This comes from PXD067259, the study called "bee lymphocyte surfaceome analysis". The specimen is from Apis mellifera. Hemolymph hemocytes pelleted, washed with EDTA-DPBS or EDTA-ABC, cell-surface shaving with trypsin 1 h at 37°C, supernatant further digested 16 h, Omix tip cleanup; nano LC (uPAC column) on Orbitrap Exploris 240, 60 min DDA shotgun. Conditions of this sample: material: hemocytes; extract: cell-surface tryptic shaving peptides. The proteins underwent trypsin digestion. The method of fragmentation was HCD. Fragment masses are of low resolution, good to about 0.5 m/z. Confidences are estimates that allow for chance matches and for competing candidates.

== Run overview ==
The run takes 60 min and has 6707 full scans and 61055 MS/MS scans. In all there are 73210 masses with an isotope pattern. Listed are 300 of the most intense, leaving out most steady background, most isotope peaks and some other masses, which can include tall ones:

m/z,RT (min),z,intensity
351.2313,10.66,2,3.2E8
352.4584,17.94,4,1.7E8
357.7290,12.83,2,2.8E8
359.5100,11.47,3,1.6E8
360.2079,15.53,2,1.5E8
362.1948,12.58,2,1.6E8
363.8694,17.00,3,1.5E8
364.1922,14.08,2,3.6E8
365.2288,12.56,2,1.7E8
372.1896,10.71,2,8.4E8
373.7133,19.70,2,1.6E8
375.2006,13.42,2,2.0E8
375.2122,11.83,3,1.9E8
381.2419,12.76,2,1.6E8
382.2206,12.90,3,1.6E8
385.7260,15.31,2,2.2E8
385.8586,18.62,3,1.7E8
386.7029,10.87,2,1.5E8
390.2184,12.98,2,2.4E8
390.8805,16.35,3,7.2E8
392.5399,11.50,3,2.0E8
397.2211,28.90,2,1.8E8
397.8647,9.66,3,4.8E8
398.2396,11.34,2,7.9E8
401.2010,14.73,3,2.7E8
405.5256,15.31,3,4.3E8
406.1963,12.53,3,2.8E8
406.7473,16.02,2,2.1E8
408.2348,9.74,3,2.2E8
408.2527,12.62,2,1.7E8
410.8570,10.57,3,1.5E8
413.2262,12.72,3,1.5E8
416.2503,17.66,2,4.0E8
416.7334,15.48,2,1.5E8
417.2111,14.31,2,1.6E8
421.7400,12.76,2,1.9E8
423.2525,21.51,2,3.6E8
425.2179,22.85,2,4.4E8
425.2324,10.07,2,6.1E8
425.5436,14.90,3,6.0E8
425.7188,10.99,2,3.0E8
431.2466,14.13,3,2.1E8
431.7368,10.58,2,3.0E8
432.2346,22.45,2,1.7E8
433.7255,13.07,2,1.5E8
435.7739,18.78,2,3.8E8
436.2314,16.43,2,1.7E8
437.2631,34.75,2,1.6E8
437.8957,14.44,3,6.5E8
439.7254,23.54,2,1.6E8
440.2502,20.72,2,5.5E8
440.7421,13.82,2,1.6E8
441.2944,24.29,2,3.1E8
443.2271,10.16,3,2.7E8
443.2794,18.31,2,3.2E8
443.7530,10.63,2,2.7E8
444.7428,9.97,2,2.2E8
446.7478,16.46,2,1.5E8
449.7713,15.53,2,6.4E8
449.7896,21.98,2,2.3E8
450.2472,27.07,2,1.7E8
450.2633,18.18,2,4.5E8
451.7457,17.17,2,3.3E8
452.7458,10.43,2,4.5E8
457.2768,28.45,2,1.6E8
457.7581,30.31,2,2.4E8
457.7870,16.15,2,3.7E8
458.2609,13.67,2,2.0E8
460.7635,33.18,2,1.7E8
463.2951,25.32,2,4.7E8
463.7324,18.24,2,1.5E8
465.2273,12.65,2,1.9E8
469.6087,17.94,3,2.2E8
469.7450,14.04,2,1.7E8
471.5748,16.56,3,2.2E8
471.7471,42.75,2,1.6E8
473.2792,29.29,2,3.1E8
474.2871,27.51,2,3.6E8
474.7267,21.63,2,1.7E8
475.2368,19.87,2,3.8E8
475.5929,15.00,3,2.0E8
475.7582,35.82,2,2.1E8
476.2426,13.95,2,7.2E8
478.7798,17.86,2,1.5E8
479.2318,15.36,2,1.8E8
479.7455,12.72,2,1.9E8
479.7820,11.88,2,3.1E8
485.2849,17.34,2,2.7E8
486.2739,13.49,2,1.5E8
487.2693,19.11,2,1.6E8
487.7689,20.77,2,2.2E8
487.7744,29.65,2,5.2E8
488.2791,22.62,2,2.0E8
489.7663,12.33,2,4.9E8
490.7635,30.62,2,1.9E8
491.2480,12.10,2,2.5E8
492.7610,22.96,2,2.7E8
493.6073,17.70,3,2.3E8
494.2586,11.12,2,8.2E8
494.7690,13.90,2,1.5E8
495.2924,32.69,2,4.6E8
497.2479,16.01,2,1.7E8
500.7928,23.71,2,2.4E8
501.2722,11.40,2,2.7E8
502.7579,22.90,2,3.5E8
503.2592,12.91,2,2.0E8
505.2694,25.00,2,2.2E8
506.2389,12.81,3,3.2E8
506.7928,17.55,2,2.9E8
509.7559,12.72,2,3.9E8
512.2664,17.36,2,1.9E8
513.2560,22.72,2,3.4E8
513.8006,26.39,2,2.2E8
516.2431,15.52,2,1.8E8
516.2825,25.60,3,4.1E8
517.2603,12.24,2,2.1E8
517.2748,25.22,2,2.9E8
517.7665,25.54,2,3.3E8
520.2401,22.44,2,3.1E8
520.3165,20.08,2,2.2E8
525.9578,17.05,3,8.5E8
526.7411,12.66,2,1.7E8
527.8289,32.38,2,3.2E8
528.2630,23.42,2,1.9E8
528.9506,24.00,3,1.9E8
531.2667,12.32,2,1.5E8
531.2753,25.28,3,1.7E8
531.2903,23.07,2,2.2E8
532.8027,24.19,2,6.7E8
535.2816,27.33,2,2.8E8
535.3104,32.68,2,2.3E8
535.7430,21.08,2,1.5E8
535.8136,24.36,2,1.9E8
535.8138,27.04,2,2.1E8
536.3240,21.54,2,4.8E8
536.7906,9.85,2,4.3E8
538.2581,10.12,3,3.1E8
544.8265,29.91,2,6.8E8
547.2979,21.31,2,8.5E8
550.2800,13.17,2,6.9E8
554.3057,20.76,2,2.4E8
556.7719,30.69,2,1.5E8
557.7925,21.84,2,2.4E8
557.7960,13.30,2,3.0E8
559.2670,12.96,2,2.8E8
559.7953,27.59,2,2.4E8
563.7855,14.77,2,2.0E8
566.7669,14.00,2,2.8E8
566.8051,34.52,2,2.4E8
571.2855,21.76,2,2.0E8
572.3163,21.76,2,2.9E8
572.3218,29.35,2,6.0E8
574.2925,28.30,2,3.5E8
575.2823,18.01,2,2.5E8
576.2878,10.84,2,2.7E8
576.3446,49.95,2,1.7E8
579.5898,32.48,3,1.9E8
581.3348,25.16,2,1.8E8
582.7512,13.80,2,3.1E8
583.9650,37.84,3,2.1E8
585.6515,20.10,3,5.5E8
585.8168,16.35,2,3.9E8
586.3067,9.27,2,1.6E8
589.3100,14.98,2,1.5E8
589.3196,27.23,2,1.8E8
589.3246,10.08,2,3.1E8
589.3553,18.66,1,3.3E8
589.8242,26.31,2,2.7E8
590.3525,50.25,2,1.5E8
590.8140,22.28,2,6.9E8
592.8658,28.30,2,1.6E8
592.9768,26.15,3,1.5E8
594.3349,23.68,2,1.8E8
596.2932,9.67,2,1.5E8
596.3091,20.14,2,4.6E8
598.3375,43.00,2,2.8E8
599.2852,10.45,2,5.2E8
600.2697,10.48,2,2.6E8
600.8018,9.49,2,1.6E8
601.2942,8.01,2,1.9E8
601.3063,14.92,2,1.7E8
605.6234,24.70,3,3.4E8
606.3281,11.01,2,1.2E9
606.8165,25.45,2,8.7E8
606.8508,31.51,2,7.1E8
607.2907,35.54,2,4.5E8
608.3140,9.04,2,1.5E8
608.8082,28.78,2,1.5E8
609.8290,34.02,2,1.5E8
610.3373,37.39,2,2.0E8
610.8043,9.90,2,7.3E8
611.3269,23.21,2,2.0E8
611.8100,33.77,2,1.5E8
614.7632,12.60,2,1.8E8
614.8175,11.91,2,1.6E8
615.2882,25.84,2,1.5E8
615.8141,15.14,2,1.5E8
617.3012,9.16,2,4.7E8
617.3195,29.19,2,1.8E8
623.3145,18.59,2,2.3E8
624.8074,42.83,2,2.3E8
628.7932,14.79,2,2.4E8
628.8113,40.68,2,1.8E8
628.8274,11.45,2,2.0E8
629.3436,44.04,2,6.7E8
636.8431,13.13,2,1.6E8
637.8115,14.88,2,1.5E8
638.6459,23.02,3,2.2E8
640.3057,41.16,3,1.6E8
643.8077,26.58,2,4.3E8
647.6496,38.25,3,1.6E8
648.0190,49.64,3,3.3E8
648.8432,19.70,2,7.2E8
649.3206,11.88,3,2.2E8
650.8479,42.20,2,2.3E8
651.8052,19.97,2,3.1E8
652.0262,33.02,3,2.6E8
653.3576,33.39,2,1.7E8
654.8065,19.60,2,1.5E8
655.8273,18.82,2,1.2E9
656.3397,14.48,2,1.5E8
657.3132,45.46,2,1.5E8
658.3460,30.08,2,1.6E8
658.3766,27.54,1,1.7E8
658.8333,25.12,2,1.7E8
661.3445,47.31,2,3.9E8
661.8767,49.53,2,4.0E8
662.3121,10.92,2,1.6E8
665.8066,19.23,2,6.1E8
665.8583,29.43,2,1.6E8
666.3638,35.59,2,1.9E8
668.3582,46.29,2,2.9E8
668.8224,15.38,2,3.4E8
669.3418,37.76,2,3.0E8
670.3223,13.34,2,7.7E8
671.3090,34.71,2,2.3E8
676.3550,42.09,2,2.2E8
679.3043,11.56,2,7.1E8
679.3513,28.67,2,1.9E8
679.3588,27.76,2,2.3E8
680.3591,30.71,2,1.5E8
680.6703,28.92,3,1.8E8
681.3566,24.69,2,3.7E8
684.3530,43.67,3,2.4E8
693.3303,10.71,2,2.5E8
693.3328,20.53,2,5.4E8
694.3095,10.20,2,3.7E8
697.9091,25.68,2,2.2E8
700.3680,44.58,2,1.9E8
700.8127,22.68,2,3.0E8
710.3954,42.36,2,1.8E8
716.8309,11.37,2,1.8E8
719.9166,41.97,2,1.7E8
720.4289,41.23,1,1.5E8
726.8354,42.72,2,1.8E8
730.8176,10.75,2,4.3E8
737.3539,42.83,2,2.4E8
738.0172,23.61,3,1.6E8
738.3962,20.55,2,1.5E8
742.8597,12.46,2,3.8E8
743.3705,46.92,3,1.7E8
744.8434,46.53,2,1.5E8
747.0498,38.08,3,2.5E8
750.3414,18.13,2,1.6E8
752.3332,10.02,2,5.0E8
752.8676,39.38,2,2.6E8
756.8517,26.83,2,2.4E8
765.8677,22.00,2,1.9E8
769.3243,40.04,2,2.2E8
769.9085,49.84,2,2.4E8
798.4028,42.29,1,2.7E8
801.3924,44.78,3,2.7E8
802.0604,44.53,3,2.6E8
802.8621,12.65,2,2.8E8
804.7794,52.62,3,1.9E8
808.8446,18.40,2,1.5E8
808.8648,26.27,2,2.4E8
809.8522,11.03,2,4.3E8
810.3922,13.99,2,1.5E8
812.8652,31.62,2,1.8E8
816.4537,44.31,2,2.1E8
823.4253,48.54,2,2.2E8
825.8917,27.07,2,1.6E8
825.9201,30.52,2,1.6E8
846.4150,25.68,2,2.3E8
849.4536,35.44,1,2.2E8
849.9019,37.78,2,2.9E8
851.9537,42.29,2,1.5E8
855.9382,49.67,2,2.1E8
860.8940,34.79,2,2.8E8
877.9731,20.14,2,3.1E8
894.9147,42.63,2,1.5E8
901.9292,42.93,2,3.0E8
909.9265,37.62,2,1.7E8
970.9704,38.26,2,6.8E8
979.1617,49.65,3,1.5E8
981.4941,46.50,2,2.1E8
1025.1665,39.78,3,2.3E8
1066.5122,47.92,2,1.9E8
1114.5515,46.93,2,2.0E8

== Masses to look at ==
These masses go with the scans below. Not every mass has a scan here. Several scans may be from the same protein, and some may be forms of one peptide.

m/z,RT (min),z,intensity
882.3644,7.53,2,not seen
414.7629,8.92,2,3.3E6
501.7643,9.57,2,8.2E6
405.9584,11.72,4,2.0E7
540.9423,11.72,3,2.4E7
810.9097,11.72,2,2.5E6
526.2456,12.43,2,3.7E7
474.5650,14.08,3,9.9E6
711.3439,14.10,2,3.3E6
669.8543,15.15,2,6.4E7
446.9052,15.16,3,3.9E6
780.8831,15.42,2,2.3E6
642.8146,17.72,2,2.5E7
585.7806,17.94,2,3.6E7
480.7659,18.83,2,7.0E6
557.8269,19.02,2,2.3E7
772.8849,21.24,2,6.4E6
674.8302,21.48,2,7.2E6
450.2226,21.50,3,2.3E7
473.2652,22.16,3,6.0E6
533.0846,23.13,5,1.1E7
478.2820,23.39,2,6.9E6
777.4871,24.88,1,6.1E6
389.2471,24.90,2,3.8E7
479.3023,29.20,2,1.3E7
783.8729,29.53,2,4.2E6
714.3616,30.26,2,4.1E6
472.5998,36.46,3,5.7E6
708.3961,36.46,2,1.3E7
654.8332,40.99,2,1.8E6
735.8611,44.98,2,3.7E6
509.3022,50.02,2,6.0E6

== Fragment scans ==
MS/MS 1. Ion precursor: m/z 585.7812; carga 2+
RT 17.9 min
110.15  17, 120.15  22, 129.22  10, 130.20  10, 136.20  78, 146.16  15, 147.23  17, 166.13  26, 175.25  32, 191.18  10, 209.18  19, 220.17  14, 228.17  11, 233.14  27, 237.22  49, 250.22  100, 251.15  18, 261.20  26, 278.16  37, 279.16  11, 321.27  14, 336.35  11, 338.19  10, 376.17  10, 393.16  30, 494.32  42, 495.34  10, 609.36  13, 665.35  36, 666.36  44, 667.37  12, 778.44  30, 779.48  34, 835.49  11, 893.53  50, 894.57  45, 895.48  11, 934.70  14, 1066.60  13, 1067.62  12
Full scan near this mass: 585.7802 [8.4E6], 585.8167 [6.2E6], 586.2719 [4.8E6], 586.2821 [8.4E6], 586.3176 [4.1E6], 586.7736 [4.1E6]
Peptide: NYDLGNGVYR
Estimated confidence: 0.99
Alternatives: none found
Source protein: Large ribosomal subunit protein eL6 (409479, A0A7M7GLH5)
Fragment matches: 250.22 (a2) | 136.20 (imm(Y)) | 893.53 (y8) | 494.32 (y4) | 278.16 (b2) | 665.35 (y6) | 175.25 (y1) | 393.16 (b3) | 778.44 (y7) | 261.20 (b2-NH3) | 321.27 (y2-NH3) | 376.17 (b3-NH3) | 338.19 (y2) | 495.34 (y4 13C)

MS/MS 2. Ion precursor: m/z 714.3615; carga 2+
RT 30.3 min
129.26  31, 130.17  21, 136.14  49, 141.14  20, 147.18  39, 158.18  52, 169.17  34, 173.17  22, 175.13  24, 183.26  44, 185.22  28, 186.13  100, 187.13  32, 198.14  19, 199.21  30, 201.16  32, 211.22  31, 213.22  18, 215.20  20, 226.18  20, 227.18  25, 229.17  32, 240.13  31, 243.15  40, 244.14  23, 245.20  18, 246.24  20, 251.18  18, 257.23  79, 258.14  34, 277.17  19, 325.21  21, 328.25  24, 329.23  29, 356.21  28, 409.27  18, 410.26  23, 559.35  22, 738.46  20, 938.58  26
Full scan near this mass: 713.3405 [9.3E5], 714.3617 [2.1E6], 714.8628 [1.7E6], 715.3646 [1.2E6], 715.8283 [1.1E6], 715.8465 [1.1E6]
Peptide: NAAAYSIAEQYVK
Estimated confidence: 0.99
Alternatives: none found
Source protein: Stomatin-like protein 2, mitochondrial (LOC412323, A0A7M7R666)
Fragment matches: 186.13 (b2) | 257.23 (b3) | 158.18 (a2) | 136.14 (imm(Y)) | 147.18 (y1) | 169.17 (b2-NH3) | 229.17 (a3) | 240.13 (b3-NH3) | 129.26 (y1-H2O) | 328.25 (b4) | 246.24 (y2) | 409.27 (y3)

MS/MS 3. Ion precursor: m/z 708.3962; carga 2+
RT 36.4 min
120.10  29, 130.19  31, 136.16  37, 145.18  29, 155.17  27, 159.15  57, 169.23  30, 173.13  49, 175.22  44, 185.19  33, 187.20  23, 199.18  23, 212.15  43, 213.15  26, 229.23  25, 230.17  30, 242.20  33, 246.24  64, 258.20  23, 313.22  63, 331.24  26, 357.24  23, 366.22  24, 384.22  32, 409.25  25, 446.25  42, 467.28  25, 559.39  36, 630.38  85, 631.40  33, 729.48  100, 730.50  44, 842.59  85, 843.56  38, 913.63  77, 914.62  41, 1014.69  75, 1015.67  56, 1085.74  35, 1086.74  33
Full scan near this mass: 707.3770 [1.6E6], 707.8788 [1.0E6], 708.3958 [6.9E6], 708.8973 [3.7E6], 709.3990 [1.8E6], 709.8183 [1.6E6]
Peptide: ATGTATALVAIAEAR
Estimated confidence: 0.99
Alternatives: none found
Source protein: Stomatin-like protein 2, mitochondrial (LOC412323, A0A7M7R666)
Fragment matches: 729.48 (y7) | 842.59 (y8) | 630.38 (y6) | 913.63 (y9) | 1014.69 (y10) | 246.24 (y2) | 313.22 (b4-H2O) | 1015.67 (y10 13C) | 173.13 (b2) | 175.22 (y1) | 730.50 (y7 13C) | 212.15 (b3-H2O) | 446.25 (y4) | 914.62 (y9 13C) | 843.56 (y8 13C) | 559.39 (y5) | 1085.74 (y11) | 631.40 (y6 13C) | 384.22 (b5-H2O) | 230.17 (b3) | 145.18 (a2) | 155.17 (b2-H2O) | 331.24 (b4) | 229.23 (y2-NH3) | 357.24 (y3-H2O)

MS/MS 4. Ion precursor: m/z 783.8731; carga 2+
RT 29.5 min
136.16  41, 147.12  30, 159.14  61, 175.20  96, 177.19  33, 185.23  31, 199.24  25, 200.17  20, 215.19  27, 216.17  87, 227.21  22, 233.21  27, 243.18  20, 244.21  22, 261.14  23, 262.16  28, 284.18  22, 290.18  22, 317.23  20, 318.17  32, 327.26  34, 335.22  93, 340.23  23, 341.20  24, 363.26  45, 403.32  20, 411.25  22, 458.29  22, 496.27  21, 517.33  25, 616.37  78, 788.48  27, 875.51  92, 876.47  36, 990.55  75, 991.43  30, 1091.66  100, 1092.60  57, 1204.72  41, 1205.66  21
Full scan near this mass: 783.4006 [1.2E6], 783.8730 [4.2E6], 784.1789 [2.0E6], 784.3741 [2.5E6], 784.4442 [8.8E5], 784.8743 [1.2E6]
Peptide: TGGFLTDSGDVNLDR
Estimated confidence: 0.99
Alternatives: none found
Source protein: 5'-3' exoribonuclease (408840, A0A7M7R598)
Fragment matches: 1091.66 (y10) | 175.20 (y1) | 335.22 (a4) | 875.51 (y8) | 216.17 (b3) | 616.37 (y5) | 990.55 (y9) | 159.14 (b2) | 1092.60 (y10 13C) | 363.26 (b4) | 1204.72 (y11) | 876.47 (y8 13C) | 991.43 (y9 13C) | 788.48 (y7) | 517.33 (y4) | 290.18 (y2) | 458.29 (b5-H2O) | 1205.66 (y11 13C) | 403.32 (y3)

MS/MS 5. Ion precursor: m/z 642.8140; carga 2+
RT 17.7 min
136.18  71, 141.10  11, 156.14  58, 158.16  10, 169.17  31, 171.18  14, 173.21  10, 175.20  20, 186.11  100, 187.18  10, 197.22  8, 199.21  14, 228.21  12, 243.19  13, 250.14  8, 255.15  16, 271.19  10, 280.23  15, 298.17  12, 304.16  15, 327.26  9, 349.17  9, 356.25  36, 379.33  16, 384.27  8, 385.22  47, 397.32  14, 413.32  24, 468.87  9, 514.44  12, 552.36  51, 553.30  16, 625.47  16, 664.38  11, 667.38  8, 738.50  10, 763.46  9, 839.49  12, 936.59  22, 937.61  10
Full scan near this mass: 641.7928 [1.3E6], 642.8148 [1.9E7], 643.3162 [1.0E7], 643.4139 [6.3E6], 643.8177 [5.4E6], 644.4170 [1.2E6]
Peptide: ANYPTADPVTVH
Estimated confidence: 0.99
Alternatives: none found
Source protein: Large ribosomal subunit protein eL6 (409479, A0A7M7GLH5)
Fragment matches: 186.11 (b2) | 136.18 (imm(Y)) | 156.14 (y1) | 552.36 (y5) | 356.25 (y3) | 169.17 (b2-NH3) | 936.59 (y9) | 553.30 (y5 13C) | 255.15 (y2) | 839.49 (y8) | 158.16 (a2) | 937.61 (y9 13C) | 738.50 (y7) | 349.17 (b3) | 468.87 (y9^2) | 667.38 (y6)

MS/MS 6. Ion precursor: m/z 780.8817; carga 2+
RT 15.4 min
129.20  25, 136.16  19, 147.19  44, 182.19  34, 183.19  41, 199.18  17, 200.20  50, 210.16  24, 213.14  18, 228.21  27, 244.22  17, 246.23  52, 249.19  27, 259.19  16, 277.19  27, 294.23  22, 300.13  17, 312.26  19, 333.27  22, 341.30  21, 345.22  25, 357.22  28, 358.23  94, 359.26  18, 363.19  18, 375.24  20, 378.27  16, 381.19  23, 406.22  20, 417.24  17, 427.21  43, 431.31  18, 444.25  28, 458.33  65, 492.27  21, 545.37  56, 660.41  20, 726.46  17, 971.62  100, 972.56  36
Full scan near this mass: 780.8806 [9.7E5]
Peptide: QVM(+15.99)SQPTLDSPDVK
Estimated confidence: 0.99
Alternatives: none found
Source protein: Stomatin-like protein 2, mitochondrial (LOC412323, A0A7M7R666)
Fragment matches: 971.62 (y9) | 358.23 (b3-NH3) | 458.33 (y4) | 545.37 (y5) | 246.23 (y2) | 200.20 (a2) | 147.19 (y1) | 972.56 (y9 13C) | 444.25 (b4-H2O) | 357.22 (b3-H2O) | 228.21 (b2) | 129.20 (y1-H2O) | 210.16 (b2-H2O) | 660.41 (y6) | 375.24 (b3) | 359.26 (b3-NH3 13C) | 378.27 (y7-H2O^2)

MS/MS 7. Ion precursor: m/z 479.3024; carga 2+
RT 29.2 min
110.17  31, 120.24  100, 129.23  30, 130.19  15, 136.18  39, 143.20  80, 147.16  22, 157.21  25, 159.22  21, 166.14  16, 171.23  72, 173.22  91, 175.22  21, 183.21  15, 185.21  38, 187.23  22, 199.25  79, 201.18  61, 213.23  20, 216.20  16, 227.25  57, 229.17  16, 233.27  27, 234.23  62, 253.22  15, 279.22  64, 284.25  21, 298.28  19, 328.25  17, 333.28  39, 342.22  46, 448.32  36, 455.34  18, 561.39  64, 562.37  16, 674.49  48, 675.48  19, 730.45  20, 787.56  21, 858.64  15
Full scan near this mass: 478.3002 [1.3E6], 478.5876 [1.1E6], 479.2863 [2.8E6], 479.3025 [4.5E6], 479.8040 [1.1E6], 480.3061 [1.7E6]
Peptide: VAIILDVSK
Estimated confidence: 0.99
Alternatives: none found
Source protein: Mitochondrial import receptor subunit TOM7 homolog (727327, A0A7M6UD64)
Fragment matches: 143.20 (a2) | 171.23 (b2) | 561.39 (y5) | 234.23 (y2) | 674.49 (y6) | 333.28 (y3) | 448.32 (y4) | 129.23 (y1-H2O) | 147.16 (y1) | 284.25 (b3) | 787.56 (y7) | 675.48 (y6 13C) | 562.37 (y5 13C) | 216.20 (y2-H2O) | 858.64 (y8)

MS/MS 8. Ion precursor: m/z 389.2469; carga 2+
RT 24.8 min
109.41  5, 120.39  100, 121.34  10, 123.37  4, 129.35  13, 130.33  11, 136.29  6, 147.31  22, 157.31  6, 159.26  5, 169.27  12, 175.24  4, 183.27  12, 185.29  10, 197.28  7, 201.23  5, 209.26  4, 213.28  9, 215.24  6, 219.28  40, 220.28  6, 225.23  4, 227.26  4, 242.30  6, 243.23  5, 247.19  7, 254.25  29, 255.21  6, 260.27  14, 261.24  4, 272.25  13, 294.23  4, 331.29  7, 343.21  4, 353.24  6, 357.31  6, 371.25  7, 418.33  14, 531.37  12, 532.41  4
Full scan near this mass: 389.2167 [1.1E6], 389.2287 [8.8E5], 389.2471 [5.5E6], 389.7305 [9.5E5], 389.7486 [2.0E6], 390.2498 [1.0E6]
Peptide: FVISAIK
Estimated confidence: 0.98
Alternatives: none found
Source protein: Large ribosomal subunit protein eL6 (409479, A0A7M7GLH5)
Fragment matches: 219.28 (a2) | 147.31 (y1) | 418.33 (y4) | 260.27 (y2) | 531.37 (y5) | 247.19 (b2) | 331.29 (y3) | 242.30 (y2-H2O) | 532.41 (y5 13C)

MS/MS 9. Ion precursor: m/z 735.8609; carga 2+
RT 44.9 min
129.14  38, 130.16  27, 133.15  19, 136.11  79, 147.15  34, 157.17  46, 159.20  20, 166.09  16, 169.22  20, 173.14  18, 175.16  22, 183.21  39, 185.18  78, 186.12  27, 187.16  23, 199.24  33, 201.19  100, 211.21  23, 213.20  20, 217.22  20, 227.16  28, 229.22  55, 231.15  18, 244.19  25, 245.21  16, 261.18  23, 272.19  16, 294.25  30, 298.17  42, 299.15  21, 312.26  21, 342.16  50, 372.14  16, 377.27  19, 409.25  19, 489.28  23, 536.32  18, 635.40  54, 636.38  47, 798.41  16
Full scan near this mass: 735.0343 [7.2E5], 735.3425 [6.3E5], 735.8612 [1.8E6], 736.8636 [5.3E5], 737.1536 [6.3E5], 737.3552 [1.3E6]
Peptide: SPIIDFYPEDFK
Estimated confidence: 0.99
Alternatives: none found
Source protein: 5'-3' exoribonuclease (408840, A0A7M7R598)
Fragment matches: 136.11 (imm(Y)) | 185.18 (b2) | 635.40 (y5) | 157.17 (a2) | 298.17 (b3) | 129.14 (y1-H2O) | 147.15 (y1) | 294.25 (y2) | 409.25 (y3) | 798.41 (y6)

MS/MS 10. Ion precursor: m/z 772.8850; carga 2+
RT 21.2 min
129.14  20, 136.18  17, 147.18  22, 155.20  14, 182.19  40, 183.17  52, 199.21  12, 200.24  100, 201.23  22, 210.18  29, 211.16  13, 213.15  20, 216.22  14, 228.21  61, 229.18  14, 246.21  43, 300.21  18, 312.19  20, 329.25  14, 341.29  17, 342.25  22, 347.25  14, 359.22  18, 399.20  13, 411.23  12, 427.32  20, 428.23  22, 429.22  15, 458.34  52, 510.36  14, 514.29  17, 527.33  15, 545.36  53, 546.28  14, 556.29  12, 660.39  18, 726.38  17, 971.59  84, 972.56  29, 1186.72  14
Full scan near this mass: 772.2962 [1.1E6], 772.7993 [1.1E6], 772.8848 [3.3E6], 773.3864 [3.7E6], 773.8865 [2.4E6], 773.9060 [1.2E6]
Against scan 6, this peptide measures about 15.99 Da lighter. Recurring here: scan 6's b2, y1, y2, y4, y5, y6 and y9. Shifted by that mass: that scan's b3 to 359.22.
Peptide: QVMSQPTLDSPDVK
Estimated confidence: 0.99
Alternatives: none found
Source protein: Stomatin-like protein 2, mitochondrial (LOC412323, A0A7M7R666)
Fragment matches: 200.24 (a2) | 971.59 (y9) | 228.21 (b2) | 545.36 (y5) | 458.34 (y4) | 246.21 (y2) | 210.18 (b2-H2O) | 972.56 (y9 13C) | 342.25 (b3-NH3) | 428.23 (b4-H2O) | 147.18 (y1) | 129.14 (y1-H2O) | 660.39 (y6) | 359.22 (b3) | 341.29 (b3-H2O) | 527.33 (y5-H2O) | 546.28 (y5 13C) | 1186.72 (y11) | 556.29 (b5-H2O)

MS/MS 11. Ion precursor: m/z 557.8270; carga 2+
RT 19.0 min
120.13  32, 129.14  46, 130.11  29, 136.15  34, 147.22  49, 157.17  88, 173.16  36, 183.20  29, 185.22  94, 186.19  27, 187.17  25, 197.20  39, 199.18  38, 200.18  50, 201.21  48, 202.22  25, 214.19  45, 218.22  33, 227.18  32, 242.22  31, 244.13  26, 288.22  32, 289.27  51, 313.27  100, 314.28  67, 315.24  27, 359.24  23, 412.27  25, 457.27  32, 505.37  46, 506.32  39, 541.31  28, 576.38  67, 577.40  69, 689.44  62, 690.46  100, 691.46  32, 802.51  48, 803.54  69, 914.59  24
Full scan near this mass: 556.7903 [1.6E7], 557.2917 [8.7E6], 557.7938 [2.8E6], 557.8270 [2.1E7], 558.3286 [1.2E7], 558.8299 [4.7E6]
Peptide: LAQILASEAAK
Estimated confidence: 0.99
Alternatives: none found
Source protein: Stomatin-like protein 2, mitochondrial (LOC412323, A0A7M7R666)
Fragment matches: 313.27 (b3) | 185.22 (b2) | 157.17 (a2) | 576.38 (y6) | 689.44 (y7) | 289.27 (y3) | 200.18 (y2-H2O) | 147.22 (y1) | 802.51 (y8) | 505.37 (y5) | 129.14 (y1-H2O) | 218.22 (y2) | 244.13 (y5-H2O^2)

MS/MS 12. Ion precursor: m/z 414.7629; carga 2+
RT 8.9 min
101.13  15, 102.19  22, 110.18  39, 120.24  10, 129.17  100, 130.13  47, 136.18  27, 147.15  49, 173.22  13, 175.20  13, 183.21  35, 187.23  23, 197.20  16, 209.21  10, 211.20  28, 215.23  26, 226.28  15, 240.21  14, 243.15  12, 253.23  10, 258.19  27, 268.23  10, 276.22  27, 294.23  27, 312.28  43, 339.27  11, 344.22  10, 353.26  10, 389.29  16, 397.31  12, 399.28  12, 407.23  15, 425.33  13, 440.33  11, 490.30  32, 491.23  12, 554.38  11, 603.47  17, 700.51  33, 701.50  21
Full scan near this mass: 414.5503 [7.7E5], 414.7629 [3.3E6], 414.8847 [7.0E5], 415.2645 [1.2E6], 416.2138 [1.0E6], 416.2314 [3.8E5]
Peptide: KPITIEK
Estimated confidence: 0.99
Alternatives: none found
Source protein: Large ribosomal subunit protein eL6 (409479, A0A7M7GLH5)
Fragment matches: 129.17 (y1-H2O) | 147.15 (y1) | 700.51 (y6) | 490.30 (y4) | 258.19 (y2-H2O) | 276.22 (y2) | 603.47 (y5) | 389.29 (y3) | 101.13 (a1) | 226.28 (b2) | 491.23 (y4 13C) | 440.33 (b4) | 339.27 (b3) | 209.21 (b2-NH3)

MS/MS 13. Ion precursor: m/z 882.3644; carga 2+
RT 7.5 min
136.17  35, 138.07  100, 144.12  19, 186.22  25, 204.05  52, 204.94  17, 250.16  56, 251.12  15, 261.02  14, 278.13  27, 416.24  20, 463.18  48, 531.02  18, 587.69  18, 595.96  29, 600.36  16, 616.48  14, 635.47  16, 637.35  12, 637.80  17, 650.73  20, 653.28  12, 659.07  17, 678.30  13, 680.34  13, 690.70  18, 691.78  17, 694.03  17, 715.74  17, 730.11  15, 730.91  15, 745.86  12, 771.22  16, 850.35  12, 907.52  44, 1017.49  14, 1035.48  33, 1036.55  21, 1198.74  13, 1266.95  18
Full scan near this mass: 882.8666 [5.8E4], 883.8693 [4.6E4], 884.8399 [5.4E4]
Peptide: NYSSNYQGNSGESGGSR
Estimated confidence: 0.90
Alternatives: none found
Source protein: 5'-3' exoribonuclease (408840, A0A7M7R598)
Fragment matches: 250.16 (a2) | 463.18 (y5) | 907.52 (y10) | 136.17 (imm(Y)) | 1035.48 (y11) | 278.13 (b2) | 1036.55 (y11 13C) | 261.02 (b2-NH3) | 1017.49 (y11-H2O) | 1198.74 (y12) | 850.35 (y9)

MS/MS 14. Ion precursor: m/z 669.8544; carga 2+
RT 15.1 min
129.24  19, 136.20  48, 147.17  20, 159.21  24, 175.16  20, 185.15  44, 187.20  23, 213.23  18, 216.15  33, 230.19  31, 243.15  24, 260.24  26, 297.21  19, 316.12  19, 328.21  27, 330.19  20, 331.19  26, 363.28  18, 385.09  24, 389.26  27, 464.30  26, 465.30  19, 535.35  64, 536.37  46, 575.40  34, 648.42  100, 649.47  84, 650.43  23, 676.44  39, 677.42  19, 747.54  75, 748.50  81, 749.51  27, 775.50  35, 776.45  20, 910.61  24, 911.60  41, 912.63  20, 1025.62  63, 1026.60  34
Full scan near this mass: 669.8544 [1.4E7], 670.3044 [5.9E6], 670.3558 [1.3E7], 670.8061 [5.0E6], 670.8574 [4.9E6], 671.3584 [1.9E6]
Peptide: VSQNYVIATSTR
Estimated confidence: 0.99
Alternatives: none found
Source protein: Large ribosomal subunit protein eL6 (409479, A0A7M7GLH5)
Fragment matches: 648.42 (y6) | 747.54 (y7) | 535.35 (y5) | 136.20 (imm(Y)) | 464.30 (y4) | 910.61 (y8) | 159.21 (a2) | 187.20 (b2) | 175.16 (y1) | 297.21 (b3-H2O) | 363.28 (y3)

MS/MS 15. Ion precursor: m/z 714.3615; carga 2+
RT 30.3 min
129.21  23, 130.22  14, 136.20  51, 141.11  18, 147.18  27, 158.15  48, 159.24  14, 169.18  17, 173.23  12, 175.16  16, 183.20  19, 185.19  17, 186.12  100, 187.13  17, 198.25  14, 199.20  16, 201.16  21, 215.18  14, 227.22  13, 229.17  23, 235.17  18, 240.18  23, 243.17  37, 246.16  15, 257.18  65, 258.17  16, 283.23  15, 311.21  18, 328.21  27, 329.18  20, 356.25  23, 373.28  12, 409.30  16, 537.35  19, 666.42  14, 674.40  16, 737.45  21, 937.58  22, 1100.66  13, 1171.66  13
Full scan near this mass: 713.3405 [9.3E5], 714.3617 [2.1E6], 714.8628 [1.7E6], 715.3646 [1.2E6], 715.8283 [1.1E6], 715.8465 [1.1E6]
Same precursor as scan 2 and at about the same time. Shared peaks include scan 2's b2, b3, b4, y1, y2 and y3.
Peptide: NAAAYSIAEQYVK
Estimated confidence: 0.99
Alternatives: none found
Source protein: Stomatin-like protein 2, mitochondrial (LOC412323, A0A7M7R666)
Fragment matches: 186.12 (b2) | 257.18 (b3) | 136.20 (imm(Y)) | 158.15 (a2) | 147.18 (y1) | 328.21 (b4) | 129.21 (y1-H2O) | 240.18 (b3-NH3) | 229.17 (a3 or y2-NH3) | 937.58 (y8) | 737.45 (y6) | 537.35 (y4) | 311.21 (b4-NH3) | 169.18 (b2-NH3) | 674.40 (b7-NH3) | 409.30 (y3) | 246.16 (y2) | 666.42 (y5) | 1100.66 (y9) | 1171.66 (y10)

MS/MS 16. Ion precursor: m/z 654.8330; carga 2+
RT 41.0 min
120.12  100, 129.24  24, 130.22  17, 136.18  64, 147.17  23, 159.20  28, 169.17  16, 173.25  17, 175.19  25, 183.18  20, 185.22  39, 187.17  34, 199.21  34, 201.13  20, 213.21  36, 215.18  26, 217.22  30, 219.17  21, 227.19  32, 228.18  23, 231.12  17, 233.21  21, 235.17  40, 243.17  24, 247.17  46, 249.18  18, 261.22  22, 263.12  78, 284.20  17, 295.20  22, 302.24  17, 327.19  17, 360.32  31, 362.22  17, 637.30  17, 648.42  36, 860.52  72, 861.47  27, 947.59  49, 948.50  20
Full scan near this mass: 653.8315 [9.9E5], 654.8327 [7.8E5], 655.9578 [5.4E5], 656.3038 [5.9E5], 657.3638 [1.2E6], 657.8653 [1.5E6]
Peptide: FDVSPDNLVFR
Estimated confidence: 0.99
Alternatives: none found
Source protein: 5'-3' exoribonuclease (408840, A0A7M7R598)
Fragment matches: 263.12 (b2) | 860.52 (y7) | 947.59 (y8) | 235.17 (a2) | 648.42 (y5) | 861.47 (y7 13C) | 175.19 (y1) | 948.50 (y8 13C) | 362.22 (b3)

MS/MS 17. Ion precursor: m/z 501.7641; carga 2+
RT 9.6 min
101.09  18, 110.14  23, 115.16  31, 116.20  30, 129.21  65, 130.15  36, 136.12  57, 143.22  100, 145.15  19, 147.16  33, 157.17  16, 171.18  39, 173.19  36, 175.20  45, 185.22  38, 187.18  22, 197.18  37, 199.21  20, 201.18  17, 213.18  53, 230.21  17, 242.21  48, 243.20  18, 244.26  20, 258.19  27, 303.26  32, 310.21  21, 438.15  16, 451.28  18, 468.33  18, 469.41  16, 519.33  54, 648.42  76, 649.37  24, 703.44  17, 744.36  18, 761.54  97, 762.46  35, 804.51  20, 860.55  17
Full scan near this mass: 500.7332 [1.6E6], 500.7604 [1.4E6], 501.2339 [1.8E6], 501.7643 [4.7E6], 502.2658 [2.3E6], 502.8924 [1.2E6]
Peptide: AAVLESEGAR
Estimated confidence: 0.99
Alternatives: none found
Source protein: Stomatin-like protein 2, mitochondrial (LOC412323, A0A7M7R666)
Fragment matches: 143.22 (b2) | 761.54 (y7) | 648.42 (y6) | 519.33 (y5) | 242.21 (b3) | 175.20 (y1) | 762.46 (y7 13C) | 303.26 (y3) | 115.16 (a2) | 649.37 (y6 13C) | 744.36 (y7-NH3) | 860.55 (y8) | 157.17 (y1-H2O)

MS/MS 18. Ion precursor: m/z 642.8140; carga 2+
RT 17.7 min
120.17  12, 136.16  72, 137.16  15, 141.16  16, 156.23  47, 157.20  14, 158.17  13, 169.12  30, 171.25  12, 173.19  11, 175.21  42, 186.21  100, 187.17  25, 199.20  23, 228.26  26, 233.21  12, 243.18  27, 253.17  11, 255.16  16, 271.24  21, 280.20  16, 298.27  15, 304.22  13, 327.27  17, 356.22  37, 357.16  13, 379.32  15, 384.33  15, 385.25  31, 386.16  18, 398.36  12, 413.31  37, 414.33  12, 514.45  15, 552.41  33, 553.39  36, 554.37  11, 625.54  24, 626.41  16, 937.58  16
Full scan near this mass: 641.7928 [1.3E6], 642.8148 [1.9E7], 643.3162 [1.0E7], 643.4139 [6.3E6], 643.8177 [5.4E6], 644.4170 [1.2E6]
The same precursor as scan 5 and at about the same time. Recurring here: that scan's b2, y1, y2, y3 and y5.
Peptide: ANYPTADPVTVH
Estimated confidence: 0.65
Alternatives: other - 0.35
Source protein: Large ribosomal subunit protein eL6 (409479, A0A7M7GLH5), if the peptide is right
Fragment matches: 186.21 (b2) | 136.16 (imm(Y)) | 156.23 (y1) | 356.22 (y3) | 552.41 (y5) | 169.12 (b2-NH3) | 255.16 (y2) | 357.16 (y3 13C)

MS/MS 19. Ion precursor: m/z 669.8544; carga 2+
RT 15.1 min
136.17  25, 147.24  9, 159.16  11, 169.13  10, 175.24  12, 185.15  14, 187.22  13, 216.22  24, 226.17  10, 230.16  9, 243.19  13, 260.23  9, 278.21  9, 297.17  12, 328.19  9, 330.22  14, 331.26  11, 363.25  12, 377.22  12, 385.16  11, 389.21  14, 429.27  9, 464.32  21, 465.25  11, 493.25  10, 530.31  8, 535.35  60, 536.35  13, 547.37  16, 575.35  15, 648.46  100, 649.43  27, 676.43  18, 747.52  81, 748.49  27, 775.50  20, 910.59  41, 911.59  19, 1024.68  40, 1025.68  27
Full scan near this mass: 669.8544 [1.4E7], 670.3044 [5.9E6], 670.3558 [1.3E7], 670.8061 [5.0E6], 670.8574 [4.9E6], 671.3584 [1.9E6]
Same precursor as scan 14 and at about the same time. Recurring here: scan 14's b2, y1, y3, y4, y5, y6, y7 and y8.
Peptide: VSQNYVIATSTR
Estimated confidence: 0.99
Alternatives: none found
Source protein: Large ribosomal subunit protein eL6 (409479, A0A7M7GLH5)
Fragment matches: 648.46 (y6) | 747.52 (y7) | 535.35 (y5) | 910.59 (y8) | 1024.68 (y9) | 1025.68 (y9 13C) | 649.43 (y6 13C) | 748.49 (y7 13C) | 136.17 (imm(Y)) | 464.32 (y4) | 911.59 (y8 13C) | 575.35 (b5-NH3) | 536.35 (y5 13C) | 187.22 (b2) | 175.24 (y1) | 363.25 (y3) | 297.17 (b3-H2O) | 159.16 (a2) | 169.13 (b2-H2O) | 429.27 (b4)

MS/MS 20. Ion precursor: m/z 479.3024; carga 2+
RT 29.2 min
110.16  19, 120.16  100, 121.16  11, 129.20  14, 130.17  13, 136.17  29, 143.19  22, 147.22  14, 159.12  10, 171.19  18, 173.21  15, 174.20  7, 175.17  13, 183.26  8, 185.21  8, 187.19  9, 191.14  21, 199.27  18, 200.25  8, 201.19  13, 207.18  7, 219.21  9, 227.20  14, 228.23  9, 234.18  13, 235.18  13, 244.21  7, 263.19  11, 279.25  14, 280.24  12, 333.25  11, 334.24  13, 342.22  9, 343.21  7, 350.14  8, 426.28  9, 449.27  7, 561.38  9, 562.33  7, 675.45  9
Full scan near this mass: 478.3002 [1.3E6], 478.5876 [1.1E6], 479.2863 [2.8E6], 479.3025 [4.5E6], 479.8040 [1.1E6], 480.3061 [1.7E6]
The same precursor as scan 7 and at about the same time. Shared peaks include scan 7's b2, y1, y2, y3 and y5.
Peptide: VAIILDVSK
Estimated confidence: 0.90
Alternatives: none found
Source protein: Mitochondrial import receptor subunit TOM7 homolog (727327, A0A7M6UD64)
Fragment matches: 143.19 (a2) | 171.19 (b2) | 147.22 (y1) | 129.20 (y1-H2O) | 234.18 (y2) | 333.25 (y3) | 561.38 (y5)

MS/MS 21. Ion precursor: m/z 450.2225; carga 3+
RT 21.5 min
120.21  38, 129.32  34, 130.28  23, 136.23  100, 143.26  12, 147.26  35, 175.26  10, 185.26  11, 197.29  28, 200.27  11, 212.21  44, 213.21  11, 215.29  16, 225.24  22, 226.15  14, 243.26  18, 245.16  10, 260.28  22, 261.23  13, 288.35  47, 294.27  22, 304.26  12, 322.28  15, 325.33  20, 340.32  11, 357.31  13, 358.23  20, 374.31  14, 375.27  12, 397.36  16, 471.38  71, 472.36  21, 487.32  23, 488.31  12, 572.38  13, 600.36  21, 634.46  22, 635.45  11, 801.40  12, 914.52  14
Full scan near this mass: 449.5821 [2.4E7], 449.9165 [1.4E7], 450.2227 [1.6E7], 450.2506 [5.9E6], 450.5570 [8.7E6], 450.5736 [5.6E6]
Peptide: IPSHINDDYFK
Estimated confidence: 0.90
Alternatives: none found
Source protein: Large ribosomal subunit protein eL6 (409479, A0A7M7GLH5)
Fragment matches: 136.23 (imm(Y)) | 120.21 (imm(F)) | 147.26 (y1) | 129.32 (y1-H2O) | 294.27 (y2) | 914.52 (y7) | 572.38 (y4) | 801.40 (y6)

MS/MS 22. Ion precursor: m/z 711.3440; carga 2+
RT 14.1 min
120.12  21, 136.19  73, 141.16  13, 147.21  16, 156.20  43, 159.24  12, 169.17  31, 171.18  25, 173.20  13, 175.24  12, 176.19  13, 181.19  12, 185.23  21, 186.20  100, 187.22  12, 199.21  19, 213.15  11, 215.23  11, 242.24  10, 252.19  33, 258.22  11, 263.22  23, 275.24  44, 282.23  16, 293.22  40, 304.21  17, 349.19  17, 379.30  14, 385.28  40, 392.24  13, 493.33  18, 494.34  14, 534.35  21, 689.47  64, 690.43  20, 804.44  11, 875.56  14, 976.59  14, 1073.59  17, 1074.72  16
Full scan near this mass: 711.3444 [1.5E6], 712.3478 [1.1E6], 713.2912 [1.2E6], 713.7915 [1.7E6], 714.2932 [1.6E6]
Relative to scan 5, this peptide measures about 137.06 Da heavier. The peaks in common include scan 5's b2, b3 and y1. Shifted by that mass: that scan's y2 to 392.24 (y3 here), y3 to 493.33 (y4 here), y5 to 689.47 (y6 here), y6 to 804.44 (y7 here), y7 to 875.56 (y8 here).
Peptide: ANYPTADPVTVHH
Estimated confidence: 0.99
Alternatives: none found
Source protein: Large ribosomal subunit protein eL6 (409479, A0A7M7GLH5)
Fragment matches: 186.20 (b2) | 136.19 (imm(Y)) | 689.47 (y6) | 275.24 (y2-H2O) | 156.20 (y1) | 293.22 (y2) | 169.17 (b2-NH3) | 690.43 (y6 13C) | 493.33 (y4) | 349.19 (b3) | 1073.59 (y10) | 875.56 (y8) | 976.59 (y9) | 392.24 (y3) | 804.44 (y7)

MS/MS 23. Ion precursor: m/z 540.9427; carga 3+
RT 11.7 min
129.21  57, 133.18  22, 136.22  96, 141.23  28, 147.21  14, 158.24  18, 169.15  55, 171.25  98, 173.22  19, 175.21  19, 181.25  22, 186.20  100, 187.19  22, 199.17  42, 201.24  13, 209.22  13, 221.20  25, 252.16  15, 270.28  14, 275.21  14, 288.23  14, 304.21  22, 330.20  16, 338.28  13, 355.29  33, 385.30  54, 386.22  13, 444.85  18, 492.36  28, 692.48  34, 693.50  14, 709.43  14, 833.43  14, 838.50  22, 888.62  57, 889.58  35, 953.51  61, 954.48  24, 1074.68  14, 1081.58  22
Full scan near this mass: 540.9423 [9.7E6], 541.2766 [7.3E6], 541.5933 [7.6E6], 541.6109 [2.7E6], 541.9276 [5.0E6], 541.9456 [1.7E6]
Compared with scan 22, this peptide measures about 199.13 Da heavier. Recurring here: scan 22's b2. Shifted by that mass: scan 22's y1 to 355.29 (y3 here), y2 to 492.36 (y4 here), y4 to 692.48 (y6 here), y6 to 888.62 (y8 here), y8 to 1074.68 (y10 here).
Peptide: ANYPTADPVTVHHAK
Estimated confidence: 0.99
Alternatives: none found
Source protein: Large ribosomal subunit protein eL6 (409479, A0A7M7GLH5)
Fragment matches: 186.20 (b2) | 136.22 (imm(Y)) | 888.62 (y8) | 129.21 (y1-H2O) | 169.15 (b2-NH3) | 889.58 (y8 13C) | 692.48 (y6) | 355.29 (y3) | 492.36 (y4) | 175.21 (b3^2) | 158.24 (a2) | 444.85 (y8^2) | 147.21 (y1) | 693.50 (y6 13C) | 709.43 (y13-H2O^2) | 1074.68 (y10) | 338.28 (y3-NH3) | 201.24 (y2-NH3)

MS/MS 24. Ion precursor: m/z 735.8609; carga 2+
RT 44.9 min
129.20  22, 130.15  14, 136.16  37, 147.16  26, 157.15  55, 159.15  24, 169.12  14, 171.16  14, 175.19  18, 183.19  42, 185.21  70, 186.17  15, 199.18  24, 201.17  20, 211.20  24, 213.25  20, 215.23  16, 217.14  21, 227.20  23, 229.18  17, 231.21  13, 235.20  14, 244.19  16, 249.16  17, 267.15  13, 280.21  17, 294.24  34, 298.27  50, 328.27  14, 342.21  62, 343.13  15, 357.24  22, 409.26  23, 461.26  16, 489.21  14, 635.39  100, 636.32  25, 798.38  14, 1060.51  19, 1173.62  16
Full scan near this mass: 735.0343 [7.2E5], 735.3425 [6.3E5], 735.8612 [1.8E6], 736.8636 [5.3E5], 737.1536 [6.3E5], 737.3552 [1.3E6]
Same precursor as scan 9 and at about the same time. Recurring here: scan 9's b2, b3, y1, y2, y3, y5 and y6.
Peptide: SPIIDFYPEDFK
Estimated confidence: 0.99
Alternatives: none found
Source protein: 5'-3' exoribonuclease (408840, A0A7M7R598)
Fragment matches: 635.39 (y5) | 185.21 (b2) | 157.15 (a2) | 298.27 (b3) | 136.16 (imm(Y)) | 294.24 (y2) | 147.16 (y1) | 636.32 (y5 13C) | 409.26 (y3) | 129.20 (y1-H2O) | 1060.51 (y8) | 280.21 (b3-H2O) | 1173.62 (y9) | 798.38 (y6)

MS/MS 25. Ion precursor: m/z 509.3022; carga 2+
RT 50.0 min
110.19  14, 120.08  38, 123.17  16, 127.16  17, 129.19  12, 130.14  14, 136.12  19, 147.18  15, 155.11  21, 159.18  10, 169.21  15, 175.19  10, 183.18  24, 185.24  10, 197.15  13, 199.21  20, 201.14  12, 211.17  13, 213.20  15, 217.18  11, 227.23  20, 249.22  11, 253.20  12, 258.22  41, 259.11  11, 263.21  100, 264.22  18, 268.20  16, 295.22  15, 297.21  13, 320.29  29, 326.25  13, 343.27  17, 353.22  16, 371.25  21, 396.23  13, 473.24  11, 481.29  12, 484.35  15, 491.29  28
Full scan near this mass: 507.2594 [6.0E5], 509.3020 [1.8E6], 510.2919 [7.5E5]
Peptide: SGLLLITGPF
Estimated confidence: 0.99
Alternatives: none found
Source protein: Large ribosomal subunit protein eL6 (409479, A0A7M7GLH5)
Fragment matches: 263.21 (y2) | 258.22 (b3) | 120.08 (imm(F)) | 320.29 (y3) | 371.25 (b4) | 343.27 (a4) | 127.16 (b2-H2O) | 353.22 (b4-H2O) | 484.35 (b5)

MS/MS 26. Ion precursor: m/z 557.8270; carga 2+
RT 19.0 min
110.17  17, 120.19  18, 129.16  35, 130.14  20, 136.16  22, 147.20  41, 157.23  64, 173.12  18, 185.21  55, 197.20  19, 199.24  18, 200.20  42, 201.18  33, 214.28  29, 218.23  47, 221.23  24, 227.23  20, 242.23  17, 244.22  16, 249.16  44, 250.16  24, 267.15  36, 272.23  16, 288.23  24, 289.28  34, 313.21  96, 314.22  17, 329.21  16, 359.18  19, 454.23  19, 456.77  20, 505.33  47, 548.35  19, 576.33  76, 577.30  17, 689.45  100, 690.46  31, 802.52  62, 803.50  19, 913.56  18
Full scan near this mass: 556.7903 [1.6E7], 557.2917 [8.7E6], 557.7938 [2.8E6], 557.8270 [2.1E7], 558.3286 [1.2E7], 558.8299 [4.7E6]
The same precursor as scan 11 and at about the same time. The peaks in common include scan 11's b3, y1, y2, y3, y5, y6, y7 and y8.
Peptide: LAQILASEAAK
Estimated confidence: 0.99
Alternatives: none found
Source protein: Stomatin-like protein 2, mitochondrial (LOC412323, A0A7M7R666)
Fragment matches: 689.45 (y7) | 313.21 (b3) | 576.33 (y6) | 157.23 (a2) | 802.52 (y8) | 185.21 (b2) | 218.23 (y2) | 505.33 (y5) | 200.20 (y2-H2O) | 147.20 (y1) | 129.16 (y1-H2O) | 289.28 (y3) | 690.46 (y7 13C) | 803.50 (y8 13C) | 913.56 (y9-NH3) | 577.30 (y6 13C) | 244.22 (y5-H2O^2) | 272.23 (y3-NH3)

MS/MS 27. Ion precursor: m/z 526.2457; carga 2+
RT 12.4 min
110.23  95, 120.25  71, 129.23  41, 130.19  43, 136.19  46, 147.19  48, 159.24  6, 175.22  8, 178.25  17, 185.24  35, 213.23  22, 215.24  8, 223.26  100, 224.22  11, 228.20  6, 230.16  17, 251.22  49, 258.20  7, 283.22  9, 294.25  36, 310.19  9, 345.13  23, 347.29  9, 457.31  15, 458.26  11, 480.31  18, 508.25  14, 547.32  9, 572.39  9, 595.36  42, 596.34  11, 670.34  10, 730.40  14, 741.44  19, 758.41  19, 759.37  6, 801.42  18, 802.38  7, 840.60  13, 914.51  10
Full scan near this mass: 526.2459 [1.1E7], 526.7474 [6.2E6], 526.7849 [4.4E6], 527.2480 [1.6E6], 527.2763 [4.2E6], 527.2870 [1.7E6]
Relative to scan 21, the neutral mass is about 297.17 Da lighter. The peaks in common include scan 21's y1, y2, y4, y6 and y7.
Peptide: HINDDYFK
Estimated confidence: 0.99
Alternatives: none found
Source protein: Large ribosomal subunit protein eL6 (409479, A0A7M7GLH5)
Fragment matches: 223.26 (a2) | 120.25 (imm(F)) | 251.22 (b2) | 147.19 (y1) | 136.19 (imm(Y)) | 130.19 (y1-NH3) | 595.36 (b5) | 129.23 (y1-H2O) | 294.25 (y2) | 758.41 (b6) | 741.44 (b6-NH3) | 801.42 (y6) | 480.31 (b4) | 457.31 (y3) | 730.40 (a6) | 596.34 (b5 13C) | 914.51 (y7) | 670.34 (y5-NH3) | 347.29 (b3-H2O) | 572.39 (y4) | 802.38 (y6 13C) | 759.37 (b6 13C)

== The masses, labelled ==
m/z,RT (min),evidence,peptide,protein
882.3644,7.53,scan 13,NYSSNYQGNSGESGGSR,5'-3' exoribonuclease (A0A7M7R598)
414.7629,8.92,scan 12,KPITIEK,Large ribosomal subunit protein eL6 (A0A7M7GLH5)
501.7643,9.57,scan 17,AAVLESEGAR,"Stomatin-like protein 2, mitochondrial (A0A7M7R666)"
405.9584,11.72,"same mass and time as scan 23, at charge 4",ANYPTADPVTVHHAK,Large ribosomal subunit protein eL6 (A0A7M7GLH5)
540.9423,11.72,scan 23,ANYPTADPVTVHHAK,Large ribosomal subunit protein eL6 (A0A7M7GLH5)
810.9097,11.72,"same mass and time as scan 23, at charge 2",ANYPTADPVTVHHAK,Large ribosomal subunit protein eL6 (A0A7M7GLH5)
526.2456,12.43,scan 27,HINDDYFK,Large ribosomal subunit protein eL6 (A0A7M7GLH5)
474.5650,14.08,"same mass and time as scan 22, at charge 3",ANYPTADPVTVHH,Large ribosomal subunit protein eL6 (A0A7M7GLH5)
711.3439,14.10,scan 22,ANYPTADPVTVHH,Large ribosomal subunit protein eL6 (A0A7M7GLH5)
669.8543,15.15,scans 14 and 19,VSQNYVIATSTR,Large ribosomal subunit protein eL6 (A0A7M7GLH5)
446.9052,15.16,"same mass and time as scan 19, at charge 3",VSQNYVIATSTR,Large ribosomal subunit protein eL6 (A0A7M7GLH5)
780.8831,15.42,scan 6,QVM(+15.99)SQPTLDSPDVK,"Stomatin-like protein 2, mitochondrial (A0A7M7R666)"
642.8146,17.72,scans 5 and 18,ANYPTADPVTVH,Large ribosomal subunit protein eL6 (A0A7M7GLH5)
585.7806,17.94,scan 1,NYDLGNGVYR,Large ribosomal subunit protein eL6 (A0A7M7GLH5)
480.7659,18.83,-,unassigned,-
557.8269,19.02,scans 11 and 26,LAQILASEAAK,"Stomatin-like protein 2, mitochondrial (A0A7M7R666)"
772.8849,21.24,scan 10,QVMSQPTLDSPDVK,"Stomatin-like protein 2, mitochondrial (A0A7M7R666)"
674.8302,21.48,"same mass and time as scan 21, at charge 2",IPSHINDDYFK,Large ribosomal subunit protein eL6 (A0A7M7GLH5)
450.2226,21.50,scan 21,IPSHINDDYFK,Large ribosomal subunit protein eL6 (A0A7M7GLH5)
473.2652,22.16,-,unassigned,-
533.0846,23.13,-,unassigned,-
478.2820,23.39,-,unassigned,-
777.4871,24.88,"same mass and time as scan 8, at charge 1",FVISAIK,Large ribosomal subunit protein eL6 (A0A7M7GLH5)
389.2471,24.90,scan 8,FVISAIK,Large ribosomal subunit protein eL6 (A0A7M7GLH5)
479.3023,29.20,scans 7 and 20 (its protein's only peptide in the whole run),VAIILDVSK,Mitochondrial import receptor subunit TOM7 homolog (A0A7M6UD64) (rests on one peptide)
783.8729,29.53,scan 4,TGGFLTDSGDVNLDR,5'-3' exoribonuclease (A0A7M7R598)
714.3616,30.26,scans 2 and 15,NAAAYSIAEQYVK,"Stomatin-like protein 2, mitochondrial (A0A7M7R666)"
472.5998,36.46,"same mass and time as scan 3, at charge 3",ATGTATALVAIAEAR,"Stomatin-like protein 2, mitochondrial (A0A7M7R666)"
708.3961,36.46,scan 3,ATGTATALVAIAEAR,"Stomatin-like protein 2, mitochondrial (A0A7M7R666)"
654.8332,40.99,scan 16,FDVSPDNLVFR,5'-3' exoribonuclease (A0A7M7R598)
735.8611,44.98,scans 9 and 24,SPIIDFYPEDFK,5'-3' exoribonuclease (A0A7M7R598)
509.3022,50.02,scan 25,SGLLLITGPF,Large ribosomal subunit protein eL6 (A0A7M7GLH5)

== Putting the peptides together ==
- Scans 1, 5, 8, 12, 14, 19, 21, 22, 23, 25 and 27: 10 peptides of Large ribosomal subunit protein eL6 (409479, A0A7M7GLH5). These scans cover residues 36-45, 73-79, 99-113, 153-162, 172-183, 191-201 and 239-245 of its 274 residues. Scan 18 may belong here too.
- Scans 2, 3, 6, 10, 11, 15, 17 and 26: 5 peptides of Stomatin-like protein 2, mitochondrial (LOC412323, A0A7M7R666). These scans cover residues 226-235, 247-257, 264-278, 296-308 and 342-355 of its 394 residues.
- Scans 4, 9, 13, 16 and 24: 4 peptides of 5'-3' exoribonuclease (408840, A0A7M7R598). These scans cover residues 370-384, 528-538, 626-637 and 924-940 of its 948 residues.